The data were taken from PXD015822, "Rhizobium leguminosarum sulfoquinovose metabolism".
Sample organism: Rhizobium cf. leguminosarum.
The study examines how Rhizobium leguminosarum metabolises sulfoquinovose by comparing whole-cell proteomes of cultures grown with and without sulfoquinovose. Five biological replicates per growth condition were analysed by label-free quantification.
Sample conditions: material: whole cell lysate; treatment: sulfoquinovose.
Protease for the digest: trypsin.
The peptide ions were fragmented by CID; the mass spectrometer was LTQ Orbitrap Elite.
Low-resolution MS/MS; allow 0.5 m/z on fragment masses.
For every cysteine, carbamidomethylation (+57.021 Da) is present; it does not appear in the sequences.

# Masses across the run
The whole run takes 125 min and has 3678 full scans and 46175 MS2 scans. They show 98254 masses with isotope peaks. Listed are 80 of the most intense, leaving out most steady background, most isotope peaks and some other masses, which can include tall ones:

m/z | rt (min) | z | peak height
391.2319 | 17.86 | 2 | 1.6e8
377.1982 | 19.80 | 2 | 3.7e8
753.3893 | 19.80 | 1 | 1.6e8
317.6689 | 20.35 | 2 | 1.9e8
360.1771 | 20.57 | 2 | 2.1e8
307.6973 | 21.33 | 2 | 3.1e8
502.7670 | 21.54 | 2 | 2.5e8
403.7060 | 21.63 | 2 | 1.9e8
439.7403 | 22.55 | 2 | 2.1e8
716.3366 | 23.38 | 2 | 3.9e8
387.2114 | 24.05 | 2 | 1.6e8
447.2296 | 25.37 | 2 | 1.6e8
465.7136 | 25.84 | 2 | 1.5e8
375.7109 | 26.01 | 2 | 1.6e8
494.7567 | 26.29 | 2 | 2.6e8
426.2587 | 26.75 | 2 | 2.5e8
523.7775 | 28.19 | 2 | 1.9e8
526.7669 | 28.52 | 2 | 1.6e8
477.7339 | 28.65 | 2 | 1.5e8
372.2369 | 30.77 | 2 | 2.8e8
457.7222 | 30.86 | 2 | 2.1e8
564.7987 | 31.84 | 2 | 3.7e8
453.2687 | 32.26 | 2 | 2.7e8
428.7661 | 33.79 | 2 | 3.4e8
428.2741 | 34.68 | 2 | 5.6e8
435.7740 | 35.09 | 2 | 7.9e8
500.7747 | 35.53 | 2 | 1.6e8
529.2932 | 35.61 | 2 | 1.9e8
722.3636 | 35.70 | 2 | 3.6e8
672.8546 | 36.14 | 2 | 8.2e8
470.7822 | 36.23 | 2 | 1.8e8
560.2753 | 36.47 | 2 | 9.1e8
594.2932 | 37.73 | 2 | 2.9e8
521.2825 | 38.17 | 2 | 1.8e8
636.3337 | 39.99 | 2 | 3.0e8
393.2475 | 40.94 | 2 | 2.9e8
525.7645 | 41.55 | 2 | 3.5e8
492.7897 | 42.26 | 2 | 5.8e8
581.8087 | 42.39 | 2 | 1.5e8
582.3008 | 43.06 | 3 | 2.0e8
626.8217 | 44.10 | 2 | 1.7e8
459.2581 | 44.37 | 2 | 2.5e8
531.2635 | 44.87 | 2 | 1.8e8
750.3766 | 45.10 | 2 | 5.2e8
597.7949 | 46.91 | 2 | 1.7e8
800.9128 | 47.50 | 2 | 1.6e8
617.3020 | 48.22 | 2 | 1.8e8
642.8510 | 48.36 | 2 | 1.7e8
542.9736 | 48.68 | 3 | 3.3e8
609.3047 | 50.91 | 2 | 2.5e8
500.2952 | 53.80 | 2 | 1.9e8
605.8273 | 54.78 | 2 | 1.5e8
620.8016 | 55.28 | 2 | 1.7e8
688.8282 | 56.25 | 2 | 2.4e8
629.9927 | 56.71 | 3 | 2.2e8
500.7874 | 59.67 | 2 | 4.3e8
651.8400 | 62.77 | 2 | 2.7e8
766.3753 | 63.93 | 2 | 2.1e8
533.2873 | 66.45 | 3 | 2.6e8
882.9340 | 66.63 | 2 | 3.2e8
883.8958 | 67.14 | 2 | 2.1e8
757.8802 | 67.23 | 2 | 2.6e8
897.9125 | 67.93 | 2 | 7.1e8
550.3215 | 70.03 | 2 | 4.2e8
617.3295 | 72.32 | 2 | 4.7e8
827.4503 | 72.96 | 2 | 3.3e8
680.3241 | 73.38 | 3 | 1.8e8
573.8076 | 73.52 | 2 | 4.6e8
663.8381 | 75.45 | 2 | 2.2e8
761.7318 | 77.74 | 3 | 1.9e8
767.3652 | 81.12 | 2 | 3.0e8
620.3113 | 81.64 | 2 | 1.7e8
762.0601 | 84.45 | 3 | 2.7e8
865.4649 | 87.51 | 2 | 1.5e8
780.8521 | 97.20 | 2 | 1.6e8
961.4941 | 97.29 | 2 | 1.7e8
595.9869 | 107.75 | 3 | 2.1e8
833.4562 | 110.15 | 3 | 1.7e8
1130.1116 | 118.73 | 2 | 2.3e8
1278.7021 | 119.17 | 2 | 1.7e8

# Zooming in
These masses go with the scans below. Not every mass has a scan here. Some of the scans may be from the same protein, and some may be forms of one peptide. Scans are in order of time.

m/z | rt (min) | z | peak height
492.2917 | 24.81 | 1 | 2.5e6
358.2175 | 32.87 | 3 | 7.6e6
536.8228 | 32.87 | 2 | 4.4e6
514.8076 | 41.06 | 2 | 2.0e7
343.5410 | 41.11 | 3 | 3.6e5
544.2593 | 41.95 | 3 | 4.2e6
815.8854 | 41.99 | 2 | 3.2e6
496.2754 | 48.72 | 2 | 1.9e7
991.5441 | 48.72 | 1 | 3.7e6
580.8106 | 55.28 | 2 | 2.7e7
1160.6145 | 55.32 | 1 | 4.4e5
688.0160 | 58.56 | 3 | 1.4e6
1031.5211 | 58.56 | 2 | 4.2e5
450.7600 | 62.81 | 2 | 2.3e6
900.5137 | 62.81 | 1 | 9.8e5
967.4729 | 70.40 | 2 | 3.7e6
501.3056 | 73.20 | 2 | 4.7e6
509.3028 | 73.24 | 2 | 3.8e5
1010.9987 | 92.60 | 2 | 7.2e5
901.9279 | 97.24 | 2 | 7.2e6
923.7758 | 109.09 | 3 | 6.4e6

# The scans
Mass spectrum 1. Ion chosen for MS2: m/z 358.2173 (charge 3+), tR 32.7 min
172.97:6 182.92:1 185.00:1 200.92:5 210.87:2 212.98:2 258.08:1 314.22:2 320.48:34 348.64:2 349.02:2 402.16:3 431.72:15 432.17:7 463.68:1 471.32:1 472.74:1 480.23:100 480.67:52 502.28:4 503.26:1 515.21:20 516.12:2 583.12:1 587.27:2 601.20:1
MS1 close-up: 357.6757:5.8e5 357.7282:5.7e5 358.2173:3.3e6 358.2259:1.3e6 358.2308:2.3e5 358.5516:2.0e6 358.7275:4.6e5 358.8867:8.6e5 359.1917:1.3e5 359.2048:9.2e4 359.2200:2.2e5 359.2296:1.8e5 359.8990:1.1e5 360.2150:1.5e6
Peak annotations: b2 = 210.87, y8³⁺ = 320.48, y7²⁺ = 431.72, y8²⁺ = 480.23
Proposed sequence: IPFKPETLK
Probability correct: 0.95
From: DNA-directed RNA polymerase subunit beta (rpoB, B5ZYS7, Rhizobium leguminosarum)

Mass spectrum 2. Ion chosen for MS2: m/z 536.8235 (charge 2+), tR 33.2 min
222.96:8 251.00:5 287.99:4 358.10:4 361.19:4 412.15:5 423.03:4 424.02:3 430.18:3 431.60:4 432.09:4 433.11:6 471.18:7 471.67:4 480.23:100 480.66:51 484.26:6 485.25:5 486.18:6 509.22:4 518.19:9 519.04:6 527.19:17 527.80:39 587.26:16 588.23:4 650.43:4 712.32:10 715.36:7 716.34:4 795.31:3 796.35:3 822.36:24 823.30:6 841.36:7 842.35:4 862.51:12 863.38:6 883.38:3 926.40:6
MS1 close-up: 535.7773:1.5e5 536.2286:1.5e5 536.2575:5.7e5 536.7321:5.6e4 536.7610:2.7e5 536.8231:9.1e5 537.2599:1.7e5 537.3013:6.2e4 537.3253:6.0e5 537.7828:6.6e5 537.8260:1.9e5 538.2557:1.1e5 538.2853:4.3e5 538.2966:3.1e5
Peak annotations: b3 = 358.10, y3 = 361.19, y8²⁺ = 480.23, b4 = 486.18, precursor-H2O²⁺ = 527.80, y5 = 587.26, y5 isotope = 588.23, b6 = 712.32, y6 = 715.36, y6 isotope = 716.34, b7-H2O = 795.31, b7-NH3 = 796.35, y7 = 862.51, y7 isotope = 863.38, b8 = 926.40
Proposed sequence: IPFKPETLK
Probability correct: 0.99
From: DNA-directed RNA polymerase subunit beta (rpoB, B5ZYS7, Rhizobium leguminosarum)

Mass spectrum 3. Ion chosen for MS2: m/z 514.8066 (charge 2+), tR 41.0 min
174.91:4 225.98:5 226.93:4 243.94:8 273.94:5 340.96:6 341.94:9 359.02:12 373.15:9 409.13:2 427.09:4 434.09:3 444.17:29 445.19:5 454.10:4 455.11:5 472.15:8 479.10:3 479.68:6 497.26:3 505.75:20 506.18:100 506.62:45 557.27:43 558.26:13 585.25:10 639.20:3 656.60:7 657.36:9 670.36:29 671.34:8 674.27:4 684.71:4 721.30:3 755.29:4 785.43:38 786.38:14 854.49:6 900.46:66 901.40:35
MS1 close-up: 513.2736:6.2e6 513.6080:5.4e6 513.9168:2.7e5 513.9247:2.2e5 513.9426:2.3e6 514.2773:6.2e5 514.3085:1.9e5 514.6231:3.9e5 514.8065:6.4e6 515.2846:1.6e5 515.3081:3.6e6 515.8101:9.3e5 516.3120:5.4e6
Peak annotations: y1 = 174.91, b2-H2O = 225.98, b2 = 243.94, b3-H2O = 340.96, b3-NH3 = 341.94, b3 = 359.02, y3 = 373.15, y4-NH3 = 427.09, y4 = 444.17, y4 isotope = 445.19, b4-H2O = 454.10, b4-NH3 = 455.11, b4 = 472.15, precursor-H2O²⁺ = 506.18, precursor-NH3²⁺ = 506.62, y5 = 557.27, y5 isotope = 558.26, b5 = 585.25, b6-NH3 = 639.20, y6 = 670.36, y6 isotope = 671.34, b7 = 755.29, y7 = 785.43, y7 isotope = 786.38, b8 = 854.49, y8 = 900.46, y8 isotope = 901.40
Proposed sequence: KDDILAVVR
Probability correct: 0.99
From: DNA-directed RNA polymerase subunit beta (rpoB, B5ZYS7, Rhizobium leguminosarum)

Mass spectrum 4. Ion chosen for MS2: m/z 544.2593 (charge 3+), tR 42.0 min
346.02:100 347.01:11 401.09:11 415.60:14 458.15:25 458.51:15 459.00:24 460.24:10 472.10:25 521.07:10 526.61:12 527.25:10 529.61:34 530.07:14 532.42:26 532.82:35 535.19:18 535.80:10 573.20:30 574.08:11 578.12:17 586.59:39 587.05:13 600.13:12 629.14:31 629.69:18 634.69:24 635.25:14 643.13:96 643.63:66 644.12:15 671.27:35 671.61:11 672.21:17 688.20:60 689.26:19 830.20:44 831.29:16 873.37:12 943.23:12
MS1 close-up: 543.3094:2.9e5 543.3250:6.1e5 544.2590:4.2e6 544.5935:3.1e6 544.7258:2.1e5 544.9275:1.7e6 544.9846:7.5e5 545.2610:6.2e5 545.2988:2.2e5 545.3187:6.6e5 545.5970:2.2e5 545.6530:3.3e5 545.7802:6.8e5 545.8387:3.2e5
Peak annotations: y3 = 346.02, y7²⁺ = 401.09, b8²⁺ = 415.60, y8²⁺ = 458.51, b9²⁺ = 472.10, b10²⁺ = 529.61, y5 = 573.20, y5 isotope = 574.08, b11²⁺ = 586.59, b6 = 600.13, b12²⁺ = 643.13, b13²⁺ = 671.61, y6 = 688.20, y6 isotope = 689.26, b8 = 830.20, b8 isotope = 831.29, b9 = 943.23
Proposed sequence: DGKGEIDDIDNLGNR
Probability correct: 0.99
From: DNA-directed RNA polymerase subunit beta (rpoB, B5ZYS7, Rhizobium leguminosarum)

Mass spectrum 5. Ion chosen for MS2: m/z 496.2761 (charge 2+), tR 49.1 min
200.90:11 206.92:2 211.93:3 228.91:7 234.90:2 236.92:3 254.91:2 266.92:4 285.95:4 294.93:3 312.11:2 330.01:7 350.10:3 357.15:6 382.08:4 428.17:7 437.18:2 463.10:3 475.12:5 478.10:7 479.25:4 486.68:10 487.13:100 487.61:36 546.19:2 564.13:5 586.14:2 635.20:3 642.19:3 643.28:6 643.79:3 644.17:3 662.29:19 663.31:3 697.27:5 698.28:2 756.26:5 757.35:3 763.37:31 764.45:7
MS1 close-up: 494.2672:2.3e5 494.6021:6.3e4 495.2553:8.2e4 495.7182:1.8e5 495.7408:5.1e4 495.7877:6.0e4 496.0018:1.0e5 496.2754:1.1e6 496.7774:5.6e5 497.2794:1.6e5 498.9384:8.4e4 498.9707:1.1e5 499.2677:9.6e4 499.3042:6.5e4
Peak annotations: a2 = 200.90, b3-H2O = 312.11, b3 = 330.01, y3 = 357.15, y7²⁺ = 382.08, y4 = 428.17, b4-H2O = 475.12, precursor-H2O²⁺ = 487.13, b5-H2O = 546.19, b5 = 564.13, b6 = 635.20, y6 = 662.29, y6 isotope = 663.31, y7 = 763.37, y7 isotope = 764.45
Proposed sequence: DLTYAAPLK
Probability correct: 0.90
From: DNA-directed RNA polymerase subunit beta (rpoB, B5ZYS7, Rhizobium leguminosarum)

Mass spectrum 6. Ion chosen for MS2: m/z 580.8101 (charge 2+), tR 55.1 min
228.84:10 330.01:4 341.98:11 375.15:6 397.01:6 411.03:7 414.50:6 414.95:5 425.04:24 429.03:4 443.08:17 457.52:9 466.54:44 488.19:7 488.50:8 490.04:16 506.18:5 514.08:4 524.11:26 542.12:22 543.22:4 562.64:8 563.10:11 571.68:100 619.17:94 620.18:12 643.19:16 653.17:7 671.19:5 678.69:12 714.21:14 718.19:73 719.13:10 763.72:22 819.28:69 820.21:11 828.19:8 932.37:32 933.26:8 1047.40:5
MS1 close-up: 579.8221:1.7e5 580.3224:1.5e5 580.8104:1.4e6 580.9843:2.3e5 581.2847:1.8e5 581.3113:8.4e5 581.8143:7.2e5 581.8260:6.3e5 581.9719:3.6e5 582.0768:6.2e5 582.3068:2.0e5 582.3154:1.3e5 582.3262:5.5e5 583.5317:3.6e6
Peak annotations: b2 = 228.84, b3 = 341.98, y3 = 375.15, a4 = 414.95, b4-H2O = 425.04, b4 = 443.08, y8²⁺ = 466.54, y4 = 490.04, a5 = 514.08, b5-H2O or y9²⁺ = 524.11, b5 = 542.12, b5 isotope = 543.22, precursor-H2O²⁺ = 571.68, y5 = 619.17, y5 isotope = 620.18, a6 = 643.19, b6-H2O = 653.17, b6 = 671.19, y6 = 718.19, y6 isotope = 719.13, y7 = 819.28, y7 isotope = 820.21, y8 = 932.37, y8 isotope = 933.26, y9 = 1047.40
Proposed sequence: LDLTVEDTVR
Probability correct: 0.99
From: DNA-directed RNA polymerase subunit beta (rpoB, B5ZYS7, Rhizobium leguminosarum)

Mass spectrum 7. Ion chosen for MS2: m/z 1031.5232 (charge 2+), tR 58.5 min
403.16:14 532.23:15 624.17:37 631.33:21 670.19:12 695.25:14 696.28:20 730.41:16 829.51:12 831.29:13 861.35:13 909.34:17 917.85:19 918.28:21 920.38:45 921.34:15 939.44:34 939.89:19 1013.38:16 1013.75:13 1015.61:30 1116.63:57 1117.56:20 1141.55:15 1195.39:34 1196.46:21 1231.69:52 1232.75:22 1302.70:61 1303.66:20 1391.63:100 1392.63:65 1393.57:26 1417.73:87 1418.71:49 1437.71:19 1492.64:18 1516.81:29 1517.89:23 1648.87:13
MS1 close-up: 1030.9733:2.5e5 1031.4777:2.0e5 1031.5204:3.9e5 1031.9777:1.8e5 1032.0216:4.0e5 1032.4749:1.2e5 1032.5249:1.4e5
Peak annotations: y4 = 403.16, y5 = 532.23, y6 = 631.33, y7 = 730.41, y8 = 829.51, b8 = 831.29, y18²⁺ = 939.44, y10 = 1015.61, y11 = 1116.63, y11 isotope = 1117.56, y12 = 1231.69, y12 isotope = 1232.75, y13 = 1302.70, y13 isotope = 1303.66, y14 = 1417.73, y14 isotope = 1418.71, y15 = 1516.81, y15 isotope = 1517.89
Proposed sequence: AITEMVDADTGEVVVEAGKK
Probability correct: 0.99
From: DNA-directed RNA polymerase subunit beta (rpoB, B5ZYS7, Rhizobium leguminosarum)

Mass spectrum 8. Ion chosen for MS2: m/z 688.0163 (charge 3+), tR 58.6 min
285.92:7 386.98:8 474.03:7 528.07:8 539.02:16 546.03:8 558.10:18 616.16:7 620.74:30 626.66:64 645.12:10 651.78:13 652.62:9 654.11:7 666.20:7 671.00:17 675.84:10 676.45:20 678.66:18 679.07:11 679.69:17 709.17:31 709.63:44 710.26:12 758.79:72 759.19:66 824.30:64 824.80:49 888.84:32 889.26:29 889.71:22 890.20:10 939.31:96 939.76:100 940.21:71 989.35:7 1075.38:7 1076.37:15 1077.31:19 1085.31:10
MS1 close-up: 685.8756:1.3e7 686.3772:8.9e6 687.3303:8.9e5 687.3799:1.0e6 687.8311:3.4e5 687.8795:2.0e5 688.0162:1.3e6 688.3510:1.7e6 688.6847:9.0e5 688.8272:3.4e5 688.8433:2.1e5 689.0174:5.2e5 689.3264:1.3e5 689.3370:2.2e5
Peak annotations: b5-H2O = 528.07, b5 = 546.03, y12²⁺ = 616.16, y18³⁺ = 626.66, b6 = 645.12, y13²⁺ = 651.78, y14²⁺ = 709.63, y15²⁺ = 758.79, y16²⁺ = 824.30, y17²⁺ = 888.84, y18²⁺ = 939.76
Proposed sequence: AITEMVDADTGEVVVEAGKK
Probability correct: 0.90
From: DNA-directed RNA polymerase subunit beta (rpoB, B5ZYS7, Rhizobium leguminosarum)

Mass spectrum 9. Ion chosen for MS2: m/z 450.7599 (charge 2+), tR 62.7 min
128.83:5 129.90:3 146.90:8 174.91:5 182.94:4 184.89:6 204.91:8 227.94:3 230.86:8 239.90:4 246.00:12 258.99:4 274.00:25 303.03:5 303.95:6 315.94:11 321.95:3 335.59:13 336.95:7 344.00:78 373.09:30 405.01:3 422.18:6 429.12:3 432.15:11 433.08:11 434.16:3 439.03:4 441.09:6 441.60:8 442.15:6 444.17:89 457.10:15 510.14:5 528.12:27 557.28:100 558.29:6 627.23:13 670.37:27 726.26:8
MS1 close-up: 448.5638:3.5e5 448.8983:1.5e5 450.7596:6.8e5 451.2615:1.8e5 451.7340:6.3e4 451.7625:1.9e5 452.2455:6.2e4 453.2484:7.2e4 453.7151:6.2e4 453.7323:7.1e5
Compared with scan 3, this peptide measures about 128.09 Da lighter. Shared peaks include that scan's y1, y3, y4, y5 and y6. Shifted by that mass: scan 3's b3 to 230.86 (b2 here), b4 to 344.00 (b3 here), b5 to 457.10 (b4 here), b7 to 627.23 (b6 here), b8 to 726.26 (b7 here).
Peak annotations: y1 = 174.91, b2 = 230.86, y2 = 274.00, a3 = 315.94, y6²⁺ = 335.59, b3 = 344.00, y3 = 373.09, a4 = 429.12, b4-H2O = 439.03, precursor-H2O²⁺ = 441.60, y4 = 444.17, b4 = 457.10, b5-H2O = 510.14, b5 = 528.12, y5 = 557.28, y5 isotope = 558.29, b6 = 627.23, y6 = 670.37, b7 = 726.26
Proposed sequence: DDILAVVR
Probability correct: 0.99
From: DNA-directed RNA polymerase subunit beta (rpoB, B5ZYS7, Rhizobium leguminosarum)

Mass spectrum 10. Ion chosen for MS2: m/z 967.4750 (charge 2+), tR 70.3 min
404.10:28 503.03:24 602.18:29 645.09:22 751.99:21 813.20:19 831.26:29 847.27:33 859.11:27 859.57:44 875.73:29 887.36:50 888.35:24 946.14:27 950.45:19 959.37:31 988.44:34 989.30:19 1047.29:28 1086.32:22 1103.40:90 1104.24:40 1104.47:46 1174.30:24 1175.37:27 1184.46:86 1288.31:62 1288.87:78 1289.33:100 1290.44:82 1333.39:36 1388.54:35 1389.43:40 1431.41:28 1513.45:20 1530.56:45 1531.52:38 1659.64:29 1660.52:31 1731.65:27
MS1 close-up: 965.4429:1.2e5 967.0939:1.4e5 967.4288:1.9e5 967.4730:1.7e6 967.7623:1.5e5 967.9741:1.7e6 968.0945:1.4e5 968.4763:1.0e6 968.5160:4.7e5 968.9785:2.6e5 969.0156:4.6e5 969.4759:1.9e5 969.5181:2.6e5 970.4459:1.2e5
Relative to scan 7, this peptide measures about 128.10 Da lighter. Recurring here: that scan's b8. Shifted by that mass: scan 7's y5 to 404.10 (y4 here), y6 to 503.03 (y5 here), y7 to 602.18 (y6 here), y10 to 887.36 (y9 here), y11 to 988.44 (y10 here).
Peak annotations: y4 = 404.10, y5 = 503.03, y6 = 602.18, b6 = 645.09, b8-H2O = 813.20, b8 = 831.26, y17²⁺ = 875.73, y9 = 887.36, y9 isotope = 888.35, b9 = 946.14, precursor-NH3²⁺ = 959.37, y10 = 988.44, y10 isotope = 989.30, b10 = 1047.29, b11-H2O = 1086.32, y11 = 1103.40, y11 isotope = 1104.24, y12 = 1174.30, y13 = 1289.33, y13 isotope = 1290.44, y14 = 1388.54, b14 = 1431.41, b15 = 1530.56, b15 isotope = 1531.52, b16 = 1659.64, b16 isotope = 1660.52, y17-H2O = 1731.65
Proposed sequence: AITEMVDADTGEVVVEAGK
Probability correct: 0.99
From: DNA-directed RNA polymerase subunit beta (rpoB, B5ZYS7, Rhizobium leguminosarum)

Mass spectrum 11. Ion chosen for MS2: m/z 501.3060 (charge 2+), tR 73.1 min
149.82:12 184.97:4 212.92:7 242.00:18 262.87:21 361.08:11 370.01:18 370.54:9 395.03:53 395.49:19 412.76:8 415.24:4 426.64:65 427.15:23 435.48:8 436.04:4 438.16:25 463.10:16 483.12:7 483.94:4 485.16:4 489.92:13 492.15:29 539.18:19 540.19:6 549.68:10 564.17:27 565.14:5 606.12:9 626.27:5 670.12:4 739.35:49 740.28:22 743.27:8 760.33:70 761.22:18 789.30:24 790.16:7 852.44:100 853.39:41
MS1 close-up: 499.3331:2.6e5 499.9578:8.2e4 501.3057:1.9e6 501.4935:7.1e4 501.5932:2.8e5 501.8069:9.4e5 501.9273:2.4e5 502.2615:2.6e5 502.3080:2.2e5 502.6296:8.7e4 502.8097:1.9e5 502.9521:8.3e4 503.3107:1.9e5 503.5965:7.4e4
Peak annotations: y1 = 149.82, b2 = 242.00, y2 = 262.87, b8²⁺ = 426.64, b4 = 438.16, y4 = 463.10, precursor-H2O²⁺ = 492.15, b5 = 539.18, b5 isotope = 540.19, y5 = 564.17, y5 isotope = 565.14, b6 = 626.27, b7 = 739.35, b7 isotope = 740.28, y7 = 760.33, y7 isotope = 761.22, b8 = 852.44, b8 isotope = 853.39
Proposed sequence: KIPVTSLLM
Probability correct: 0.99
From: DNA-directed RNA polymerase subunit beta (rpoB, B5ZYS7, Rhizobium leguminosarum)

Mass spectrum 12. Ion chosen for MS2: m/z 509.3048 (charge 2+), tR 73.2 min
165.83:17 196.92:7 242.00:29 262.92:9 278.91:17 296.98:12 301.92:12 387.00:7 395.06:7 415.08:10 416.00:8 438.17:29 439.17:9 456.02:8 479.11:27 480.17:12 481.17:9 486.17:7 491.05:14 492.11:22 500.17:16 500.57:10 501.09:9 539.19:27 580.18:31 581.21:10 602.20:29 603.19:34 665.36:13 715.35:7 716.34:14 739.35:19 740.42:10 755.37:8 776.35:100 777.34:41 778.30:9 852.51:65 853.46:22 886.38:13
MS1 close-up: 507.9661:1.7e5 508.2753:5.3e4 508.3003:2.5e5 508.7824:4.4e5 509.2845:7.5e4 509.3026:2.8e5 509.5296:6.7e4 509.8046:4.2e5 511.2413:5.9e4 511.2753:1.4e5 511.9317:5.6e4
Against scan 11, this peptide measures about 16.00 Da heavier. Recurring here: scan 11's b2, b4, b5, b7 and b8. Moved by the same mass: scan 11's y1 to 165.83, y2 to 278.91, y4 to 479.11, y5 to 580.18, y7 to 776.35.
Peak annotations: y1 = 165.83, b2 = 242.00, y2 = 278.91, b4 = 438.17, b4 isotope = 439.17, y4 = 479.11, y4 isotope = 480.17, precursor-H2O²⁺ = 500.17, b5 = 539.19, y5 = 580.18, y5 isotope = 581.21, b7 = 739.35, b7 isotope = 740.42, y7 = 776.35, y7 isotope = 777.34, b8 = 852.51, b8 isotope = 853.46
Proposed sequence: KIPVTSLLM[Oxidation]
Probability correct: 0.95
From: DNA-directed RNA polymerase subunit beta (rpoB, B5ZYS7, Rhizobium leguminosarum)

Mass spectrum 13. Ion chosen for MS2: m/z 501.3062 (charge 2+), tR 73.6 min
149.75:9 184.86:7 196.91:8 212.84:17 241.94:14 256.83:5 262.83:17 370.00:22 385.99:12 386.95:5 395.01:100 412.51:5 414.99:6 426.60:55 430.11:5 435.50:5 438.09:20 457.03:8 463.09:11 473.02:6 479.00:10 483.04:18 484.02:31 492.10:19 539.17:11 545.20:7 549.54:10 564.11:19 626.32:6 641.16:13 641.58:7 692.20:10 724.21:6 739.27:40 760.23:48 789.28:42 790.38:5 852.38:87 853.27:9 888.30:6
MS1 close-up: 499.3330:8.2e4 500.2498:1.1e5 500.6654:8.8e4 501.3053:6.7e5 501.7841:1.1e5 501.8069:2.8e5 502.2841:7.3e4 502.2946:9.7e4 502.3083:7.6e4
Same precursor as scan 11. Shared peaks include that scan's b7, b8, b8²⁺, y1, y2, y4, y5 and y7.
Peak annotations: y1 = 149.75, b2 = 241.94, y2 = 262.83, b8²⁺ = 426.60, b4 = 438.09, y4 = 463.09, precursor-H2O²⁺ = 492.10, b5 = 539.17, y5 = 564.11, b6 = 626.32, b7 = 739.27, y7 = 760.23, b8 = 852.38, b8 isotope = 853.27
Proposed sequence: KIPVTSLLM
Probability correct: 0.99
From: DNA-directed RNA polymerase subunit beta (rpoB, B5ZYS7, Rhizobium leguminosarum)

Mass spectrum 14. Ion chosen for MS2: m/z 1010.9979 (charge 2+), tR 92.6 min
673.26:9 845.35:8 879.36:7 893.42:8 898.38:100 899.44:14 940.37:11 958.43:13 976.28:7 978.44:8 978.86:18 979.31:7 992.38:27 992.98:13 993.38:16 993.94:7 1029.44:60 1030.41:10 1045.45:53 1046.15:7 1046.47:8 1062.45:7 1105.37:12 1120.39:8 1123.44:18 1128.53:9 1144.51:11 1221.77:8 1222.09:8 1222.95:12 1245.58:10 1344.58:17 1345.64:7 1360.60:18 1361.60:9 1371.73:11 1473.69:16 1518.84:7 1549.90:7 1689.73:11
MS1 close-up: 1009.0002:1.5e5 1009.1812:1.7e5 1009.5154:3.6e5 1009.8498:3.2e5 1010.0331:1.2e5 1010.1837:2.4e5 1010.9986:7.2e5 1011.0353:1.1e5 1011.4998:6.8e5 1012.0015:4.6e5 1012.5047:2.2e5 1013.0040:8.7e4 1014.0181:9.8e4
Peak annotations: y6 = 673.26, y8 = 898.38, y8 isotope = 899.44, b9-H2O = 958.43, b9 = 976.28, y9 = 1045.45, b10-H2O = 1105.37, b10 = 1123.44, y10 = 1144.51, y11 = 1245.58, y12 = 1360.60, y12 isotope = 1361.60, y13 = 1473.69, b15 = 1689.73
Proposed sequence: MSSIEIDTVM[Oxidation]PQDLINAK
Probability correct: 0.90
From: DNA-directed RNA polymerase subunit beta (rpoB, B5ZYS7, Rhizobium leguminosarum)

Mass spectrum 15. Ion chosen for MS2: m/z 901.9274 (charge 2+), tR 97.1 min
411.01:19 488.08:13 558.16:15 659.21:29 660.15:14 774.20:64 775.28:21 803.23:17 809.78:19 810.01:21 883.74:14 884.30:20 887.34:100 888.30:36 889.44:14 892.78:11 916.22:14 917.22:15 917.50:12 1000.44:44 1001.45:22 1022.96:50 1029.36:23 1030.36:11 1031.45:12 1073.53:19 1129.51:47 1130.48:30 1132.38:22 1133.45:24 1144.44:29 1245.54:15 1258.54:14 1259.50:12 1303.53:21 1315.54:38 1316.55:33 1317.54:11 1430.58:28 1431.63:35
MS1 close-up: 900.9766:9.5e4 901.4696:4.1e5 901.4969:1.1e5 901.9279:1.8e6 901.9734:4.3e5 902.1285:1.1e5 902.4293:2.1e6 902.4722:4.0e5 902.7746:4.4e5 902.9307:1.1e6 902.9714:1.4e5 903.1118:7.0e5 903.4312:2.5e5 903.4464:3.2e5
Peak annotations: y3 = 411.01, b5 = 488.08, y4 = 558.16, y5 = 659.21, y5 isotope = 660.15, y6 = 774.20, y6 isotope = 775.28, b8 = 803.23, y14²⁺ = 810.01, y7 = 887.34, y7 isotope = 888.30, precursor-H2O²⁺ = 892.78, b9 = 916.22, y8 = 1000.44, y8 isotope = 1001.45, b10 = 1029.36, b10 isotope = 1030.36, y9 = 1129.51, y9 isotope = 1130.48, b11 = 1144.44, b12 = 1245.54, y10 = 1258.54, y10 isotope = 1259.50, y11 = 1315.54, y11 isotope = 1316.55, y12 = 1430.58
Proposed sequence: ALGMDGEEILDTFYTK
Probability correct: 0.99
From: DNA-directed RNA polymerase subunit beta (rpoB, B5ZYS7, Rhizobium leguminosarum)

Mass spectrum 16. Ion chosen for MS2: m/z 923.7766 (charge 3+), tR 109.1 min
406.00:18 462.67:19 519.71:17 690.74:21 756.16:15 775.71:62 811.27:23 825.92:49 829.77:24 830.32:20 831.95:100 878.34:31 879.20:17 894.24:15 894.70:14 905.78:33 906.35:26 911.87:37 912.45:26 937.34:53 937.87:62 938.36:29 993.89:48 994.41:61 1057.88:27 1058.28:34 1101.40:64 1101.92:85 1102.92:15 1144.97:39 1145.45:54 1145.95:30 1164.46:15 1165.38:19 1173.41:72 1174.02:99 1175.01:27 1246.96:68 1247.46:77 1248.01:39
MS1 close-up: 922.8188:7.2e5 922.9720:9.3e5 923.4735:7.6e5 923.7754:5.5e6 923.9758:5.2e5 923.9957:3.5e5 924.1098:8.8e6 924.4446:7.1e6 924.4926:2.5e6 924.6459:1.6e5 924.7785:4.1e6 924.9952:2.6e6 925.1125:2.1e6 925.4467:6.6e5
Peak annotations: y8²⁺ = 462.67, y9²⁺ = 519.71, y12²⁺ = 690.74, y13²⁺ = 756.16, y14²⁺ = 829.77, y22³⁺ = 831.95, y15²⁺ = 894.24, y16²⁺ = 937.87, y17²⁺ = 994.41, y18²⁺ = 1058.28, y19²⁺ = 1101.92, y20²⁺ = 1145.45, y21²⁺ = 1174.02, y22²⁺ = 1247.46
Proposed sequence: EFFGSSQLSQFMDQVNPLSEITHK
Probability correct: 0.99
From: DNA-directed RNA polymerase subunit beta (rpoB, B5ZYS7, Rhizobium leguminosarum)

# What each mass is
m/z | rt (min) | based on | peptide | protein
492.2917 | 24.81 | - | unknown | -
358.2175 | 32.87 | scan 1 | IPFKPETLK | rpoB
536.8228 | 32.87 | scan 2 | IPFKPETLK | rpoB
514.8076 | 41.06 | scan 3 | KDDILAVVR | rpoB
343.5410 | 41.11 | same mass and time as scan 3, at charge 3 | KDDILAVVR | rpoB
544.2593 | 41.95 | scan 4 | DGKGEIDDIDNLGNR | rpoB
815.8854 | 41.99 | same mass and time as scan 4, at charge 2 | DGKGEIDDIDNLGNR | rpoB
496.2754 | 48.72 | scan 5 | DLTYAAPLK | rpoB
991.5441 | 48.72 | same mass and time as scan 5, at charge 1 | DLTYAAPLK | rpoB
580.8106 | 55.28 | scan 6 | LDLTVEDTVR | rpoB
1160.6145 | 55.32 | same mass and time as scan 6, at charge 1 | LDLTVEDTVR | rpoB
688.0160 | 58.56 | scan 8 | AITEMVDADTGEVVVEAGKK | rpoB
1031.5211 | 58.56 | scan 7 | AITEMVDADTGEVVVEAGKK | rpoB
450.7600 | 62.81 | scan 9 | DDILAVVR | rpoB
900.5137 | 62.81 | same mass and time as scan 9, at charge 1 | DDILAVVR | rpoB
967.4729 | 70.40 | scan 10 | AITEMVDADTGEVVVEAGK | rpoB
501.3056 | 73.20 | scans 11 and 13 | KIPVTSLLM | rpoB
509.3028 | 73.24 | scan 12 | KIPVTSLLM[Oxidation] | rpoB
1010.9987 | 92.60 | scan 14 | MSSIEIDTVM[Oxidation]PQDLINAK | rpoB
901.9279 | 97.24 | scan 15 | ALGMDGEEILDTFYTK | rpoB
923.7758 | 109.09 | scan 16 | EFFGSSQLSQFMDQVNPLSEITHK | rpoB

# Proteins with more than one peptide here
- Scans 1, 2, 3, 4, 5, 6, 7, 8, 9, 10, 11, 12, 13, 14, 15 and 16: 12 peptides of DNA-directed RNA polymerase subunit beta (rpoB, B5ZYS7, Rhizobium leguminosarum). These scans cover residues 95-103, 211-235, 247-255, 259-278, 419-428, 432-440, 447-461, 489-506 and 514-537 of its 1379 residues.